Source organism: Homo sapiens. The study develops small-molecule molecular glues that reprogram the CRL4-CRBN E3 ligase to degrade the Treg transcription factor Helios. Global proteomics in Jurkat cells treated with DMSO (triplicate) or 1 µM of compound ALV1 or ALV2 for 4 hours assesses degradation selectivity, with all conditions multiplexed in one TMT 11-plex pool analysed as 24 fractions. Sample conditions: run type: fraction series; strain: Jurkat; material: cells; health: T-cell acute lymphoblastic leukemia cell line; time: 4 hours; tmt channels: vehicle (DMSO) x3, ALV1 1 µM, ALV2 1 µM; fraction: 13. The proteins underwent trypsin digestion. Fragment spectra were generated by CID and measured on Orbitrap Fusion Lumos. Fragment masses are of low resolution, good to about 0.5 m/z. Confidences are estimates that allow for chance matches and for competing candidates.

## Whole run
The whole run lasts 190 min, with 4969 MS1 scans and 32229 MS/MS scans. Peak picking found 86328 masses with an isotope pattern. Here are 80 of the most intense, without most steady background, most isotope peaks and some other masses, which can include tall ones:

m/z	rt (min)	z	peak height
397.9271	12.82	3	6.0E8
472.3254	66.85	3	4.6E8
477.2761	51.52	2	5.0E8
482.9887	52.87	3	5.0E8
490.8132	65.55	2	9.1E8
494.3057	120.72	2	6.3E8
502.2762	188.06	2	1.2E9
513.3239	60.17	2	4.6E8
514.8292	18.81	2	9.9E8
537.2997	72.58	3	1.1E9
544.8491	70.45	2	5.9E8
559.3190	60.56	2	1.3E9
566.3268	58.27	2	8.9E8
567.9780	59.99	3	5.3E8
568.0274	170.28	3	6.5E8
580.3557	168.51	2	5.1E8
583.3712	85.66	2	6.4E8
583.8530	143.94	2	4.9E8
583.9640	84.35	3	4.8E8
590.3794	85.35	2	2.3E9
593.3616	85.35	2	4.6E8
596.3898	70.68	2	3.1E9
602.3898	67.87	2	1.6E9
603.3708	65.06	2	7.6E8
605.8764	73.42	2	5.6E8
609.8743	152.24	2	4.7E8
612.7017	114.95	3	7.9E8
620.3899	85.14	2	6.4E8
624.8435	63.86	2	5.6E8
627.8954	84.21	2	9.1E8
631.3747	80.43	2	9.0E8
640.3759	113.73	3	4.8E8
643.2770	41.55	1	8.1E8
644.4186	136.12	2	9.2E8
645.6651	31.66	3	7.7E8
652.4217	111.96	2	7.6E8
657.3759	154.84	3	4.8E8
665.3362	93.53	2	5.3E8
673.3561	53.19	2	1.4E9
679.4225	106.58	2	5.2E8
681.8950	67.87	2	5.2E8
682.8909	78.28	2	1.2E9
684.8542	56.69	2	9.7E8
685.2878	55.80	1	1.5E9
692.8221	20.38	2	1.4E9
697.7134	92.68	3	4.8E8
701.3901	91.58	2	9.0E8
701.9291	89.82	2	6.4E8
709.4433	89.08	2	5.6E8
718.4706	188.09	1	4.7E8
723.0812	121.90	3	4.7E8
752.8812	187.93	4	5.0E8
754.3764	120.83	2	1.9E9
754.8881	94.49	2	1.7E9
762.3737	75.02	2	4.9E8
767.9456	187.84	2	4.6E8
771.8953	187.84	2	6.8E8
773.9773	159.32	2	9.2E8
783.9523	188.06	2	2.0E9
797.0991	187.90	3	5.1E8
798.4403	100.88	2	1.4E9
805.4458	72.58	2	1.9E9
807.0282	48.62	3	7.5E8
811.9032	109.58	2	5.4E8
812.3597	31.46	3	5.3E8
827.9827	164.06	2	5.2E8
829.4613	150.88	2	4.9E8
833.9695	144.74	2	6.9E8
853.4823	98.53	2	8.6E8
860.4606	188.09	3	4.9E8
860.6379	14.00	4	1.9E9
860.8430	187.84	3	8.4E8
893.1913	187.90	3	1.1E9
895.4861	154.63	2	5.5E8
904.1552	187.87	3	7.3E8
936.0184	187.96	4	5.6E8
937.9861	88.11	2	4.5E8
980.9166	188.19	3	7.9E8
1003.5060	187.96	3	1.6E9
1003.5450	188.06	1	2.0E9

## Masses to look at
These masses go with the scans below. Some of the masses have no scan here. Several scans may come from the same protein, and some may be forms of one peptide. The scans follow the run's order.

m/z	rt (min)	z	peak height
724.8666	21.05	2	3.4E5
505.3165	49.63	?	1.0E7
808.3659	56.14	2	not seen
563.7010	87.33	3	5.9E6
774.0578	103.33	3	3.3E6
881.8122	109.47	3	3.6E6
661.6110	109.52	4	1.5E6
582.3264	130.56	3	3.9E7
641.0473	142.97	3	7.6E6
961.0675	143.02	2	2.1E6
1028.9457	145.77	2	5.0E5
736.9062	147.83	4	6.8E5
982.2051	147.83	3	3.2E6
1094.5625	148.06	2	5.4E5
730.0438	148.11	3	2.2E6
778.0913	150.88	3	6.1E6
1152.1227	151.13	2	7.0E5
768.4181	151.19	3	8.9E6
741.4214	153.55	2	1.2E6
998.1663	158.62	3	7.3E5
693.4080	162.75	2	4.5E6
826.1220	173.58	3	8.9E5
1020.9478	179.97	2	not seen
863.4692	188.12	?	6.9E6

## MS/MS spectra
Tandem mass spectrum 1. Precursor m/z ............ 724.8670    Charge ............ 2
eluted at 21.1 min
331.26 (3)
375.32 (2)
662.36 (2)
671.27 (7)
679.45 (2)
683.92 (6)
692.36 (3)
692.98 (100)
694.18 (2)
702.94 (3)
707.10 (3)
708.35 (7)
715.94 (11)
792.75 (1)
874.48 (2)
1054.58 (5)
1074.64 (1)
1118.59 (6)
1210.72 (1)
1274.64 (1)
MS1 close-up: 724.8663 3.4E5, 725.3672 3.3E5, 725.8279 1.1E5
Leading candidate: (tmt)-TPM(ox)PSSVEAER (90%)
Assignments: 331.26 [b1]; 375.32 [y3]; 715.94 [p-H2O^2]; 874.48 [y8]; 1074.64 [b8]; 1118.59 [y10]; 1274.64 [b10]

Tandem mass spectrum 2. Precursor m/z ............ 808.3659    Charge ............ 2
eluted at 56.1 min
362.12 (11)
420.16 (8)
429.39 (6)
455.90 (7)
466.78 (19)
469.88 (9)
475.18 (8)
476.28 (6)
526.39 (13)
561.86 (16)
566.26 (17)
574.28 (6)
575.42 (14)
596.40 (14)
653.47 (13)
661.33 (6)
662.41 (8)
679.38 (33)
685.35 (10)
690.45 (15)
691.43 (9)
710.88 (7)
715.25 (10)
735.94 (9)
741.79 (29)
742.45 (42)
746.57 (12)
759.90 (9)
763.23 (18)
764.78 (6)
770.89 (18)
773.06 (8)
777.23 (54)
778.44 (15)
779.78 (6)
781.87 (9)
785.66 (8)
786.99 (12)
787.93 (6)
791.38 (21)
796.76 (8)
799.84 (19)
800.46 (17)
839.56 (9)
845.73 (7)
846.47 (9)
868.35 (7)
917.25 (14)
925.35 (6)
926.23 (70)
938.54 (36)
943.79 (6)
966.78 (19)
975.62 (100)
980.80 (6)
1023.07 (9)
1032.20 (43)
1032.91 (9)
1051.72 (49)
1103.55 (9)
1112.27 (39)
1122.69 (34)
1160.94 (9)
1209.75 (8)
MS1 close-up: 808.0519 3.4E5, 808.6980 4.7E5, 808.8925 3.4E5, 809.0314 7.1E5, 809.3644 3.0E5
Leading candidate: not identified

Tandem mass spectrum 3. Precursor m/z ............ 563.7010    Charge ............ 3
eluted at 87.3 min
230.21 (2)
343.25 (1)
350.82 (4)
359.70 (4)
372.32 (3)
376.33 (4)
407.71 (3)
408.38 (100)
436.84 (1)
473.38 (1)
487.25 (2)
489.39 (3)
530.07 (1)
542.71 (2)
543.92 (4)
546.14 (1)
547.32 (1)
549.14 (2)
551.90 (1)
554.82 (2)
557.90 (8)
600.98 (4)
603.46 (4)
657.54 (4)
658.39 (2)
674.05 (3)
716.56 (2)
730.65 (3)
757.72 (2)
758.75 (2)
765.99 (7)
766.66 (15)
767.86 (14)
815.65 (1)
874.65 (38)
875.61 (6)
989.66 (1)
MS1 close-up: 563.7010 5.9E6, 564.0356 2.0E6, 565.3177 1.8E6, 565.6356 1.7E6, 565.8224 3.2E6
Leading candidate: (tmt)-IK(tmt)N(deam)GTLNIK(tmt) (98%)
Assignments: 343.25 [b1]; 350.82 [b2^2]; 376.33 [y1]; 408.38 [b3^2]; 489.39 [y2]; 543.92 [b6^2]; 557.90 [p-H2O^3]; 600.98 [b7^2]; 603.46 [y3]; 657.54 [b8^2]; 674.05 [y8^2]; 716.56 [y4]; 874.65 [y6]; 875.61 [y6+i]; 989.66 [y7]

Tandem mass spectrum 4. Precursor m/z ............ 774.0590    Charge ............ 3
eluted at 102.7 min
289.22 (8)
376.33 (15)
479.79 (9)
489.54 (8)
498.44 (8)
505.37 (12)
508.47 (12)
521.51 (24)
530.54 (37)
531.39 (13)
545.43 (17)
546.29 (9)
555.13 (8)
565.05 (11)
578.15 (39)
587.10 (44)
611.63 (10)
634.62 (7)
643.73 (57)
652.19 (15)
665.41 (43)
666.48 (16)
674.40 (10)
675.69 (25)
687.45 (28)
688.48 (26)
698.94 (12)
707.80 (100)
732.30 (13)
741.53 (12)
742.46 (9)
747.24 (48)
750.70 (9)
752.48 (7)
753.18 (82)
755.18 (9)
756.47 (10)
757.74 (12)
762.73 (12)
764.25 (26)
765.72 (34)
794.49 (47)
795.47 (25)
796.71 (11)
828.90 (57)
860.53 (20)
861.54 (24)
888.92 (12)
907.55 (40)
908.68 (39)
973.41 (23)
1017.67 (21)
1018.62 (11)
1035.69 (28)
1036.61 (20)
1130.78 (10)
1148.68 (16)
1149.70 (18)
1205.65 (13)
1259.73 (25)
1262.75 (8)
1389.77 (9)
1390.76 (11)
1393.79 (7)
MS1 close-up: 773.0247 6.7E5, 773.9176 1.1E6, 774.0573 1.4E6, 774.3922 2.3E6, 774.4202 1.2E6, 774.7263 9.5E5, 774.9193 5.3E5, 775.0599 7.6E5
Leading candidate: (tmt)-EADEM(ox)HTLLQLEC(cam)EK(tmt) (99%)
Assignments: 376.33 [y1]; 479.79 [b6^2]; 505.37 [y2]; 521.51 [b7-H2O^2]; 530.54 [b7^2]; 545.43 [b3]; 578.15 [b8-H2O^2]; 587.10 [b8^2]; 634.62 [b9-H2O^2]; 643.73 [b9^2]; 665.41 [y3]; 666.48 [y3+i]; 674.40 [b4]; 707.80 [b10^2]; 750.70 [y10^2]; 755.18 [b11-H2O^2]; 764.25 [b11^2]; 794.49 [y4]; 795.47 [y4+i]; 828.90 [b12^2]; 888.92 [y12^2]; 907.55 [y5]; 1017.67 [y6-H2O]; 1018.62 [y6-H2O+i]; 1035.69 [y6]; 1036.61 [y6+i]; 1148.68 [y7]

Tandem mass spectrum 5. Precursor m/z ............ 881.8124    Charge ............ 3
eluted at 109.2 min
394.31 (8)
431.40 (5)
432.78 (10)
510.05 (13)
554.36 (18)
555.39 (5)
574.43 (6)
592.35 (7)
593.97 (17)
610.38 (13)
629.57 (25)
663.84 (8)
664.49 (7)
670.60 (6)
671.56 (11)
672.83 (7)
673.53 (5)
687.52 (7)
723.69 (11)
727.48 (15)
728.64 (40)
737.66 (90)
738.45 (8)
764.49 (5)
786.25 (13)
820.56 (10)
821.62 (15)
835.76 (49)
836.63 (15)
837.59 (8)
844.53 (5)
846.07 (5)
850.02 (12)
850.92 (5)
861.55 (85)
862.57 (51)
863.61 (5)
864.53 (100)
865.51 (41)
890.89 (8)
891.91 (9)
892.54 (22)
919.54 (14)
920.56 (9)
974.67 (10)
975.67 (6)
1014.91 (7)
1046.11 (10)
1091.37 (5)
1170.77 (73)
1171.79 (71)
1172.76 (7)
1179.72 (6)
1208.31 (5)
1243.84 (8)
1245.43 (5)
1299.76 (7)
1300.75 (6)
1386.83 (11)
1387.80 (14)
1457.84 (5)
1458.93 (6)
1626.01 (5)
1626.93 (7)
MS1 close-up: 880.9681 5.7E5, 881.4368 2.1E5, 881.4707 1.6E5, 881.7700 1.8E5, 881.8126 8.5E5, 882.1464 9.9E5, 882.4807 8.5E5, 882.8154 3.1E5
Leading candidate: (tmt)-GPSAAGGHPGPAASEPVLPPLPGPQR (99%)
Assignments: 431.40 [y8^2]; 432.78 [b8^2]; 510.05 [b10^2]; 554.36 [y5]; 555.39 [y5+i]; 593.97 [b12^2]; 629.57 [b13^2]; 672.83 [b14^2]; 727.48 [b7]; 728.64 [b15-H2O^2]; 737.66 [b15^2]; 764.49 [y7]; 786.25 [b16^2]; 835.76 [b17^2]; 844.53 [y8-NH3]; 861.55 [y8]; 862.57 [y8+i]; 864.53 [b8]; 865.51 [b8+i]; 890.89 [y18^2]; 891.91 [b18^2]; 974.67 [y9]; 975.67 [y9+i]; 1170.77 [y11]; 1299.76 [y12]; 1300.75 [y12+i]; 1386.83 [y13]; 1457.84 [y14]; 1626.01 [y16]

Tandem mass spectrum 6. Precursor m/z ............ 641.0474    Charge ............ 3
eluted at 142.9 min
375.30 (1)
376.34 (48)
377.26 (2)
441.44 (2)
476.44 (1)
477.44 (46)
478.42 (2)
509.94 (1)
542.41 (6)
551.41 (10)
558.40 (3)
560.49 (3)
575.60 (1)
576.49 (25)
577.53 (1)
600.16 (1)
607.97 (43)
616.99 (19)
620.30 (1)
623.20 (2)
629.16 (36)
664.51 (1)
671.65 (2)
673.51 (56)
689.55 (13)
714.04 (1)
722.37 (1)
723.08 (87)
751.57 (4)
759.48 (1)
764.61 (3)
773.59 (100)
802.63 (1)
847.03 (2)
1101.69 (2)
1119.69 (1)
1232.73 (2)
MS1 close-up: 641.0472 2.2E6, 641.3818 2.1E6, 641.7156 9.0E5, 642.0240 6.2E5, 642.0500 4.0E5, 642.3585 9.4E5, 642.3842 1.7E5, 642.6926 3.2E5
Leading candidate: (tmt)-LSAGETETTLLVTK(tmt) (90%)
Assignments: 376.34 [y1]; 377.26 [y1+i]; 477.44 [y2]; 478.42 [y2+i]; 551.41 [b9-H2O^2]; 560.49 [b9^2]; 576.49 [y3]; 577.53 [y3+i]; 607.97 [b10-H2O^2]; 616.99 [b10^2]; 671.65 [y4-H2O]; 673.51 [b11^2]; 689.55 [y4]; 723.08 [b12^2]; 764.61 [b13-H2O^2]; 773.59 [b13^2]; 802.63 [y5]; 1119.69 [b9]; 1232.73 [b10]

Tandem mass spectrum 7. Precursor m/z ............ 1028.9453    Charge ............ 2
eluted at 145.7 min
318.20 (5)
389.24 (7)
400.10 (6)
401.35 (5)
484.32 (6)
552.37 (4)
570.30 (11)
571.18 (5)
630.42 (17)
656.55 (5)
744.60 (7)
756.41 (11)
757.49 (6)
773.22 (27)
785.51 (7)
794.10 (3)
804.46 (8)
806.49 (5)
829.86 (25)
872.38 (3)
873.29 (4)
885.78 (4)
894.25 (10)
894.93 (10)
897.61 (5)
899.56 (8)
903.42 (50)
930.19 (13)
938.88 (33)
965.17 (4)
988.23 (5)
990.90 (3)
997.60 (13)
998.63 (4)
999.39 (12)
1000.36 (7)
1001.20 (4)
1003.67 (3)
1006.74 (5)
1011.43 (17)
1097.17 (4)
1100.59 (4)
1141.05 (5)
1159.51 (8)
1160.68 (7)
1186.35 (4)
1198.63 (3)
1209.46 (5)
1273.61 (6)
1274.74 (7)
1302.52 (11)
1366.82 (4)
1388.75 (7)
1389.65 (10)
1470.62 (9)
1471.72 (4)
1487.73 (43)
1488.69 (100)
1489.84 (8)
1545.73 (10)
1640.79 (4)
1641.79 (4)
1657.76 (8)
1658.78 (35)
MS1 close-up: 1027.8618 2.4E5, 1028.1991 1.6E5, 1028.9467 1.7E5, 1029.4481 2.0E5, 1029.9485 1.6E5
Leading candidate: (tmt)-TDFYDQC(cam)NDVGLM(ox)AY (90%)
Assignments: 400.10 [y3]; 552.37 [y5-H2O]; 570.30 [y5]; 571.18 [y5+i]; 756.41 [b4]; 757.49 [b4+i]; 999.39 [b6]; 1000.36 [b6+i]; 1159.51 [b7]; 1160.68 [b7+i]; 1273.61 [b8]; 1470.62 [b10-NH3]; 1471.72 [b10-NH3+i]; 1487.73 [b10]; 1640.79 [b12-NH3]; 1641.79 [b12-NH3+i]; 1657.76 [b12]

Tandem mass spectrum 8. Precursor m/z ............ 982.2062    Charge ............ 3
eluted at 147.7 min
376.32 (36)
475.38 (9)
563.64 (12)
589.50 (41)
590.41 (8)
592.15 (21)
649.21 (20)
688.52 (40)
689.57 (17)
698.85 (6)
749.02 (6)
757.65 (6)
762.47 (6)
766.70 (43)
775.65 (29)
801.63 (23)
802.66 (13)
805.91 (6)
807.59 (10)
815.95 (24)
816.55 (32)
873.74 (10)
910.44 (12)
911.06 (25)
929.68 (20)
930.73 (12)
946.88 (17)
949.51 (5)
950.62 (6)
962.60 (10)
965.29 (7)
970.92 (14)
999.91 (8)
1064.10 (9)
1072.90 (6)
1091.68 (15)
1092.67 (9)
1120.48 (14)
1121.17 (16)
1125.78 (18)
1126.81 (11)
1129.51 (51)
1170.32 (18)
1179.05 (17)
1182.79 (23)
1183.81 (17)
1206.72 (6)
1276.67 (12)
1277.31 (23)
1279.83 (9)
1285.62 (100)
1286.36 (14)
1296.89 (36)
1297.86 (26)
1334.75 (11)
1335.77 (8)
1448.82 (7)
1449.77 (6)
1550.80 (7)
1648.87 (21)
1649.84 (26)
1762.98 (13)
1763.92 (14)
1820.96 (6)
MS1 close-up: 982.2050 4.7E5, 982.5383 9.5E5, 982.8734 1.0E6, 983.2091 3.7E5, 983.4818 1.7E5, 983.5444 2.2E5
Leading candidate: (tmt)-TLSGSSSLEDQNTVNGPVQIVNVK(tmt) (99%)
Assignments: 376.32 [y1]; 475.38 [y2]; 563.64 [y8^2]; 589.50 [y3]; 590.41 [y3+i]; 592.15 [y9^2]; 649.21 [y10^2]; 688.52 [y4]; 689.57 [y4+i]; 749.02 [y12^2]; 762.47 [b6]; 766.70 [b13-H2O^2]; 775.65 [b13^2]; 801.63 [y5]; 802.66 [y5+i]; 805.91 [y13^2]; 815.95 [b14-H2O^2]; 910.44 [b16^2]; 929.68 [y6]; 930.73 [y6+i]; 962.60 [b8]; 1072.90 [b19^2]; 1091.68 [b9]; 1092.67 [b9+i]; 1125.78 [y8]; 1126.81 [y8+i]; 1129.51 [b20^2]; 1179.05 [y20^2 or b21^2]; 1182.79 [y9]; 1183.81 [y9+i]; 1206.72 [b10]; 1279.83 [y10-NH3]; 1285.62 [b23^2]; 1296.89 [y10]; 1297.86 [y10+i]; 1334.75 [b11]; 1335.77 [b11+i]; 1448.82 [b12]; 1449.77 [b12+i]; 1648.87 [b14]; 1649.84 [b14+i]; 1762.98 [b15]; 1763.92 [b15+i]

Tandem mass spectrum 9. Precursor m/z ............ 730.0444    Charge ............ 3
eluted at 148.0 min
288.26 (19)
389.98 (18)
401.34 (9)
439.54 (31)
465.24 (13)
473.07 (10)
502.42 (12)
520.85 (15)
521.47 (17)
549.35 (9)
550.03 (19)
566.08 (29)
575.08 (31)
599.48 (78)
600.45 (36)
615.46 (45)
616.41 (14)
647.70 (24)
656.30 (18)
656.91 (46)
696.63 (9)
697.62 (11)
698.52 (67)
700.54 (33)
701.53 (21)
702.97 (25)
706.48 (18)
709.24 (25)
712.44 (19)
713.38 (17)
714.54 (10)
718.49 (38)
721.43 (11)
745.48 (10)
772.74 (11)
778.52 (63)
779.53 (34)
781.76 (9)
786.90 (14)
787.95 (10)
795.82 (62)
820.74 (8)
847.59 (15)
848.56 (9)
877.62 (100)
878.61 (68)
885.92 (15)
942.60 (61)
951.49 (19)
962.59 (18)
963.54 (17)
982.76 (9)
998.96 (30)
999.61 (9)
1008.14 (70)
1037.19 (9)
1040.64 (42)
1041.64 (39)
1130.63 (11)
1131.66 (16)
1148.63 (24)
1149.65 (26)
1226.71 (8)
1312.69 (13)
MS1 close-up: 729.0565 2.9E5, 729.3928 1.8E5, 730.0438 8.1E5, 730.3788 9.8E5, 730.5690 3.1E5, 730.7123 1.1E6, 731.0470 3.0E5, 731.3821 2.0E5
Leading candidate: (tmt)-GNTLYVYGEDM(ox)TPTLLR (99%)
Assignments: 288.26 [y2]; 401.34 [y3 or b2]; 502.42 [y4]; 549.35 [b8^2]; 575.08 [y10^2]; 599.48 [y5]; 600.45 [y5+i]; 615.46 [b4]; 616.41 [b4+i]; 656.30 [y11^2]; 700.54 [y6]; 778.52 [b5]; 779.53 [b5+i]; 795.82 [b12^2]; 847.59 [y7]; 848.56 [y7+i]; 877.62 [b6]; 878.61 [b6+i]; 962.59 [y8]; 1040.64 [b7]; 1130.63 [y10-H2O]; 1131.66 [y10-NH3]; 1148.63 [y10]; 1226.71 [b9]

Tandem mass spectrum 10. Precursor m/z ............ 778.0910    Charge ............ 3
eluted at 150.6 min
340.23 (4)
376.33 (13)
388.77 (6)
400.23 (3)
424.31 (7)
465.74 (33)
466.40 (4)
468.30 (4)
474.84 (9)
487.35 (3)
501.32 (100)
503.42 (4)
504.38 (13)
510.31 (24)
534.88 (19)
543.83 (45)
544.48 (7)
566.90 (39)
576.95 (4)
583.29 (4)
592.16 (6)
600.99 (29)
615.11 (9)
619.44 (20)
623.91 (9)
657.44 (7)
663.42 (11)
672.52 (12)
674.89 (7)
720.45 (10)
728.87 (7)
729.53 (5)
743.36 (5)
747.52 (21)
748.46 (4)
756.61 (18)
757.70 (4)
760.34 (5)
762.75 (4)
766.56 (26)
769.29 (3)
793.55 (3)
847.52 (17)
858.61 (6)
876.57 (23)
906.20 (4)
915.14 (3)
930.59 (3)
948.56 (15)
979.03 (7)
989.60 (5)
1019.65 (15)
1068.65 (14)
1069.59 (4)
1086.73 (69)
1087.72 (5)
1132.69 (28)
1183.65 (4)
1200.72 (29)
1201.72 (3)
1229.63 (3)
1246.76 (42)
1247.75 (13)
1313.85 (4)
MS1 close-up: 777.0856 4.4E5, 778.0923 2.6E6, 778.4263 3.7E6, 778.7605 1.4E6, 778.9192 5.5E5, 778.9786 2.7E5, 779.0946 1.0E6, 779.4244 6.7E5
Leading candidate: (tmt)-SSVC(cam)LATALNPIEQDQK(tmt) (99%)
Assignments: 376.33 [y1]; 474.84 [b7^2]; 487.35 [y2-NH3]; 501.32 [b8-H2O^2]; 503.42 [b3]; 504.38 [y2]; 510.31 [b8^2]; 543.83 [y7^2]; 566.90 [b9^2]; 600.99 [y8^2]; 615.11 [b10-H2O^2]; 619.44 [y3]; 623.91 [b10^2]; 657.44 [y9^2]; 663.42 [b4]; 672.52 [b11^2]; 747.52 [y4]; 793.55 [b13^2]; 847.52 [b6]; 858.61 [y5-H2O]; 876.57 [y5]; 915.14 [b15^2]; 930.59 [b7-H2O]; 948.56 [b7]; 979.03 [b16^2]; 989.60 [y6]; 1019.65 [b8]; 1068.65 [y7-H2O]; 1069.59 [y7-H2O+i]; 1086.73 [y7]; 1087.72 [y7+i]; 1132.69 [b9]; 1183.65 [y8-NH3]; 1200.72 [y8]; 1201.72 [y8+i]; 1246.76 [b10]; 1247.75 [b10+i]; 1313.85 [y9]

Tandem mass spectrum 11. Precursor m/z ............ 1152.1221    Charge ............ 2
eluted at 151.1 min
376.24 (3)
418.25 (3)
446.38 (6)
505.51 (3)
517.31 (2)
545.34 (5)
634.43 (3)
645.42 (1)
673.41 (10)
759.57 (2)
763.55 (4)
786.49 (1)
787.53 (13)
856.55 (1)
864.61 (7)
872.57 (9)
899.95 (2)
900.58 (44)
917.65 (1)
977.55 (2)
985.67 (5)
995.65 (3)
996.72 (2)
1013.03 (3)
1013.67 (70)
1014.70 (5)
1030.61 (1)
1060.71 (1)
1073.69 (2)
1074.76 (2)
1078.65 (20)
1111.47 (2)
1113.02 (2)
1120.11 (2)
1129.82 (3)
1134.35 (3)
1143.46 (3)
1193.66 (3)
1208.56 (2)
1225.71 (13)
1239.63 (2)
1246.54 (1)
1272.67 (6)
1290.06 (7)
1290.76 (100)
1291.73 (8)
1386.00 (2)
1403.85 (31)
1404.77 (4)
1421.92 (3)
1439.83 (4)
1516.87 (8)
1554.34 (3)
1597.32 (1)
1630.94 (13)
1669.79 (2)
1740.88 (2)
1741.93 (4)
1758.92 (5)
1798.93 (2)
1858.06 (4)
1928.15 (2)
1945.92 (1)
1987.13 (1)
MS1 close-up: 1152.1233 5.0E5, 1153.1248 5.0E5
Leading candidate: (tmt)-SEVQNLLPDTITEEEK(tmt) (99%)
Assignments: 376.24 [y1]; 418.25 [a2]; 446.38 [b2]; 505.51 [y2]; 517.31 [a3]; 545.34 [b3]; 634.43 [y3]; 673.41 [b4]; 763.55 [y4]; 787.53 [b5]; 864.61 [y5]; 872.57 [a6]; 900.58 [b6]; 977.55 [y6]; 985.67 [a7]; 995.65 [b7-H2O]; 1013.67 [b7]; 1014.70 [b7+i]; 1078.65 [y7]; 1193.66 [y8]; 1208.56 [b9-NH3]; 1225.71 [b9]; 1272.67 [y9-H2O]; 1290.76 [y9]; 1291.73 [y9+i]; 1403.85 [y10]; 1404.77 [y10+i]; 1421.92 [b11-H2O]; 1439.83 [b11]; 1516.87 [y11]; 1630.94 [y12]; 1741.93 [y13-NH3]; 1758.92 [y13]; 1798.93 [b14]; 1858.06 [y14]; 1928.15 [b15]

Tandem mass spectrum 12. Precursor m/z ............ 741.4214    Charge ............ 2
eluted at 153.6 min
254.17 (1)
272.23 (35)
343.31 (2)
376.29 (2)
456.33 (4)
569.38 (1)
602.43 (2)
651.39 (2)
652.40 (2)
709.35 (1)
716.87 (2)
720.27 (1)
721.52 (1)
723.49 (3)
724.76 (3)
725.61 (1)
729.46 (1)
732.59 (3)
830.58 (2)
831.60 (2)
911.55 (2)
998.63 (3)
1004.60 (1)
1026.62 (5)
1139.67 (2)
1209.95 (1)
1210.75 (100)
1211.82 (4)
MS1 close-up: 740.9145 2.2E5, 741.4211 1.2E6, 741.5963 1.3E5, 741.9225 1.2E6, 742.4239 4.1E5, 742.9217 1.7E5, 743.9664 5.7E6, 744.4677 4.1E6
Leading candidate: (tmt)-LLPNMLSPDPR (99%)
Assignments: 254.17 [y2-H2O]; 272.23 [y2]; 343.31 [b1]; 456.33 [b2]; 732.59 [p-H2O^2]; 998.63 [b7]; 1026.62 [y9]; 1210.75 [b9]; 1211.82 [b9+i]

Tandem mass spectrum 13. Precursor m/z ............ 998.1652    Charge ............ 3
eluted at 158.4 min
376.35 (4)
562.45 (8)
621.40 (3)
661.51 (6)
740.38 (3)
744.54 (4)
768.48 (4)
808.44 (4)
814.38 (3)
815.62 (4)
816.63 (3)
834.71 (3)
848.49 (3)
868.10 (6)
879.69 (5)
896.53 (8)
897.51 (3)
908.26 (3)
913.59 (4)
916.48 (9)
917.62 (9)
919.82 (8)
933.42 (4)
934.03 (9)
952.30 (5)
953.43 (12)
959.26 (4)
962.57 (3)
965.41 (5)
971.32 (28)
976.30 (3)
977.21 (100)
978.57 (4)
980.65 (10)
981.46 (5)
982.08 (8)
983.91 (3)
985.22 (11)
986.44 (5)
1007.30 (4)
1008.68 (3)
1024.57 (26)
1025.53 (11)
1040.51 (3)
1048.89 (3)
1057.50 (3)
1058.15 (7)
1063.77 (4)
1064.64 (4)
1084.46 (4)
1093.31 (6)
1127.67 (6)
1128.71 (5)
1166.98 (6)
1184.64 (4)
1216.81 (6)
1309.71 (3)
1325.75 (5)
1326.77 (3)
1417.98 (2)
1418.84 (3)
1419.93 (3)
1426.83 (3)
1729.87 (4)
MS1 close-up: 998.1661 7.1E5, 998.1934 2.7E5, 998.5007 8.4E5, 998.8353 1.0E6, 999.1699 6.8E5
Leading candidate: (tmt)-NYNFQQPGFTSGTGHFTAM(ox)VWK(tmt) (99%)
Assignments: 376.35 [y1]; 562.45 [y2]; 621.40 [b3]; 661.51 [y3]; 768.48 [b4]; 808.44 [y4]; 834.71 [y13^2]; 879.69 [y5]; 896.53 [b5]; 897.51 [b5+i]; 908.26 [y14^2]; 962.57 [y6-H2O]; 980.65 [y6]; 981.46 [y6+i]; 985.22 [y16^2]; 1024.57 [b6]; 1025.53 [b6+i]; 1057.50 [b17^2]; 1093.31 [b18^2]; 1127.67 [y7]; 1128.71 [y7+i]; 1325.75 [b9]; 1326.77 [b9+i]; 1426.83 [b10]

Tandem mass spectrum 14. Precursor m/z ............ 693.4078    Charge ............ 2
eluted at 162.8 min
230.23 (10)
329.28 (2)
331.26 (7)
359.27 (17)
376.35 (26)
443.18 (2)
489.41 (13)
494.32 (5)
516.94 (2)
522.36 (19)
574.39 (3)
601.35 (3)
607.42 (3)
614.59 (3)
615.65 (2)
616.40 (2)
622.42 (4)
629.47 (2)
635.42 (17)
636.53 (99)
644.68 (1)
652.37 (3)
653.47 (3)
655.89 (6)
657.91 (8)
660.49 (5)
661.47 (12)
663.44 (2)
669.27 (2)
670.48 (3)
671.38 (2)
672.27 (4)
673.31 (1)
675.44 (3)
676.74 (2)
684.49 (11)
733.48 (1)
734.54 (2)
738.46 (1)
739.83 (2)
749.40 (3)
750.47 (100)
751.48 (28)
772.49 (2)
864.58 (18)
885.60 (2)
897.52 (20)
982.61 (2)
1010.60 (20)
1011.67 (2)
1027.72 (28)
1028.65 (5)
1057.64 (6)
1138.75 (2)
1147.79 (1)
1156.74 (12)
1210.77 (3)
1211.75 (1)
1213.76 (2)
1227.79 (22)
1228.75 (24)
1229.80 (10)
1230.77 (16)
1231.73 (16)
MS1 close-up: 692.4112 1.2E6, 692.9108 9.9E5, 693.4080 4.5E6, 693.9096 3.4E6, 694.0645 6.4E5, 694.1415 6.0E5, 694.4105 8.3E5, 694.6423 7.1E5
Leading candidate: (tmt)-EYLDFIK(tmt) (99%)
Assignments: 331.26 [a1]; 359.27 [b1]; 376.35 [y1]; 489.41 [y2]; 494.32 [a2]; 522.36 [b2]; 607.42 [a3]; 635.42 [b3]; 636.53 [y3]; 684.49 [p-H2O^2]; 750.47 [b4]; 751.48 [y4]; 864.58 [y5]; 897.52 [b5]; 982.61 [a6]; 1010.60 [b6]; 1011.67 [b6+i]; 1027.72 [y6]; 1028.65 [y6+i]

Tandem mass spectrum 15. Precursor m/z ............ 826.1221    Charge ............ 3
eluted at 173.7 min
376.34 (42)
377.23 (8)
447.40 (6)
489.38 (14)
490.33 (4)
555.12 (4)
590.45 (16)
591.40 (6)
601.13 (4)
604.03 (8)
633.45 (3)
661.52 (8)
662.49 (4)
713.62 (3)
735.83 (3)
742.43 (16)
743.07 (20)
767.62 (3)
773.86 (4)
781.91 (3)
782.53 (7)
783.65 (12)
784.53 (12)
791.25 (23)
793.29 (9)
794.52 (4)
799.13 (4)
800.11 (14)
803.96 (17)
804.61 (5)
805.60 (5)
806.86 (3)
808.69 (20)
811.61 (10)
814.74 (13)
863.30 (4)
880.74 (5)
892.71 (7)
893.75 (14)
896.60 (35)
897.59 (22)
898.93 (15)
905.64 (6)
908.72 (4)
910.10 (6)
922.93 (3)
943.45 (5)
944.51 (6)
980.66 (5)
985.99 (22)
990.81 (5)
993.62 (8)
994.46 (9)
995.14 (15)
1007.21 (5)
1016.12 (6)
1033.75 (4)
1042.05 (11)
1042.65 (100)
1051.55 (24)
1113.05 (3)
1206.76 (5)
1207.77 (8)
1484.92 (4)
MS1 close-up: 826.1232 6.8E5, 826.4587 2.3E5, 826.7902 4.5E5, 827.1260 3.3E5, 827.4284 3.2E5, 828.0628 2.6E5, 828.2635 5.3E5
Leading candidate: (tmt)-EPVEVLPNVNYTAC(cam)ATLK(tmt) (99%)
Assignments: 376.34 [y1]; 377.23 [y1+i]; 489.38 [y2]; 490.33 [y2+i]; 590.45 [y3]; 591.40 [y3+i]; 604.03 [b9^2]; 661.52 [y4]; 662.49 [y4+i]; 742.43 [y11^2 or b11^2]; 783.65 [b5]; 791.25 [y12^2]; 793.29 [b12^2]; 892.71 [y6]; 896.60 [b6]; 897.59 [b6+i]; 908.72 [b14^2]; 994.46 [b16^2]; 1042.05 [b17-H2O^2]; 1206.76 [b9]

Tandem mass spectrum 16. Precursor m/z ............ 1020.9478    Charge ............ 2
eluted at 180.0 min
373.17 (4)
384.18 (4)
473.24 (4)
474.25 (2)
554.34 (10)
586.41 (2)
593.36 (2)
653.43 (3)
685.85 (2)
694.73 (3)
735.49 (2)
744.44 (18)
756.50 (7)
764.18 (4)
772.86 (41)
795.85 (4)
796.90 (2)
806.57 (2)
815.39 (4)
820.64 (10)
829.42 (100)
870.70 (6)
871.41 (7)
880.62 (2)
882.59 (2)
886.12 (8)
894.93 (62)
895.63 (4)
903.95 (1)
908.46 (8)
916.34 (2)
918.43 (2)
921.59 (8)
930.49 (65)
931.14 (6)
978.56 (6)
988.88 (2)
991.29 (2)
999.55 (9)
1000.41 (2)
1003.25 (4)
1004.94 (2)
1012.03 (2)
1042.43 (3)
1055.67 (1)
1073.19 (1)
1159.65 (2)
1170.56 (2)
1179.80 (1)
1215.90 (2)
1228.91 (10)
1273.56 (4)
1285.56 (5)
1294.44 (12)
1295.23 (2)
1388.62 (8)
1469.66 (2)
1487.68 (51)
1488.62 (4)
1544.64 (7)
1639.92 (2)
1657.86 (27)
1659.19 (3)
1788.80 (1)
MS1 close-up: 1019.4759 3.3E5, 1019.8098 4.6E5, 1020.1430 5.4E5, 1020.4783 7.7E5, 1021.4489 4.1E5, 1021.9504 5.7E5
Against scan 7, the neutral mass is about 15.99 Da lighter. Recurring here: scan 7's b4, b6, b7, b8, b10 and b12. Shifted by that mass: that scan's y3 to 384.18, y5 to 554.34.
Leading candidate: (tmt)-TDFYDQC(cam)NDVGLMAY (99%)
Assignments: 384.18 [y3]; 554.34 [y5]; 593.36 [b3]; 653.43 [y6]; 756.50 [b4]; 871.41 [b5]; 999.55 [b6]; 1000.41 [b6+i]; 1042.43 [y9]; 1159.65 [b7]; 1170.56 [y10]; 1273.56 [b8]; 1285.56 [y11]; 1388.62 [b9]; 1469.66 [b10-H2O]; 1487.68 [b10]; 1488.62 [b10+i]; 1544.64 [b11]; 1657.86 [b12]; 1788.80 [b13]

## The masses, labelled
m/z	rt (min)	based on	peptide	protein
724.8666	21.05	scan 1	(tmt)-TPM(ox)PSSVEAER	NDE1
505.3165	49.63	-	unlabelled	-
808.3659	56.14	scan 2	unlabelled	-
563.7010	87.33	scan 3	(tmt)-IK(tmt)N(deam)GTLNIK(tmt)	NAT10
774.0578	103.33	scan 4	(tmt)-EADEM(ox)HTLLQLEC(cam)EK(tmt)	KTN1
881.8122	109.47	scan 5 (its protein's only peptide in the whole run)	(tmt)-GPSAAGGHPGPAASEPVLPPLPGPQR	PIDD1 (rests on one peptide)
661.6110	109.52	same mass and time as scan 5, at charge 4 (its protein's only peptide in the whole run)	(tmt)-GPSAAGGHPGPAASEPVLPPLPGPQR	PIDD1 (rests on one peptide)
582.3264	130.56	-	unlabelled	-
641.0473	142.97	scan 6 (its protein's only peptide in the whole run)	(tmt)-LSAGETETTLLVTK(tmt)	MIOS (rests on one peptide)
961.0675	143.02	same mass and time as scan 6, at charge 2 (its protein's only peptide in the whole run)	(tmt)-LSAGETETTLLVTK(tmt)	MIOS (rests on one peptide)
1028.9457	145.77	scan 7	(tmt)-TDFYDQC(cam)NDVGLM(ox)AY	COPS6
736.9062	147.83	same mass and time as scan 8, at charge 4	(tmt)-TLSGSSSLEDQNTVNGPVQIVNVK(tmt)	SMG1
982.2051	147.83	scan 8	(tmt)-TLSGSSSLEDQNTVNGPVQIVNVK(tmt)	SMG1
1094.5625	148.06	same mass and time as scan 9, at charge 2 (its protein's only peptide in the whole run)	(tmt)-GNTLYVYGEDM(ox)TPTLLR	NELFE (rests on one peptide)
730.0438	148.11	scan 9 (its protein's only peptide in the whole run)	(tmt)-GNTLYVYGEDM(ox)TPTLLR	NELFE (rests on one peptide)
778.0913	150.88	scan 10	(tmt)-SSVC(cam)LATALNPIEQDQK(tmt)	SMG1
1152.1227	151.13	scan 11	(tmt)-SEVQNLLPDTITEEEK(tmt)	SMG1
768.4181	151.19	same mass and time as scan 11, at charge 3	(tmt)-SEVQNLLPDTITEEEK(tmt)	SMG1
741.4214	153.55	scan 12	(tmt)-LLPNMLSPDPR	SMG1
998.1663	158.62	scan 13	(tmt)-NYNFQQPGFTSGTGHFTAM(ox)VWK(tmt)	GLIPR2
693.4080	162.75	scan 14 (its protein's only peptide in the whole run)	(tmt)-EYLDFIK(tmt)	TRMT44 (rests on one peptide)
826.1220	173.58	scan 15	(tmt)-EPVEVLPNVNYTAC(cam)ATLK(tmt)	BTBD2
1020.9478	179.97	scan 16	(tmt)-TDFYDQC(cam)NDVGLMAY	COPS6
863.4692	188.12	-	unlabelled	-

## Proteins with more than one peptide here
- Scans 8, 10, 11 and 12: 4 peptides of Serine/threonine-protein kinase SMG1 (SMG1, Q96Q15). These scans cover residues 1273-1283, 1296-1312, 1651-1666 and 3042-3065 of its 3661 residues.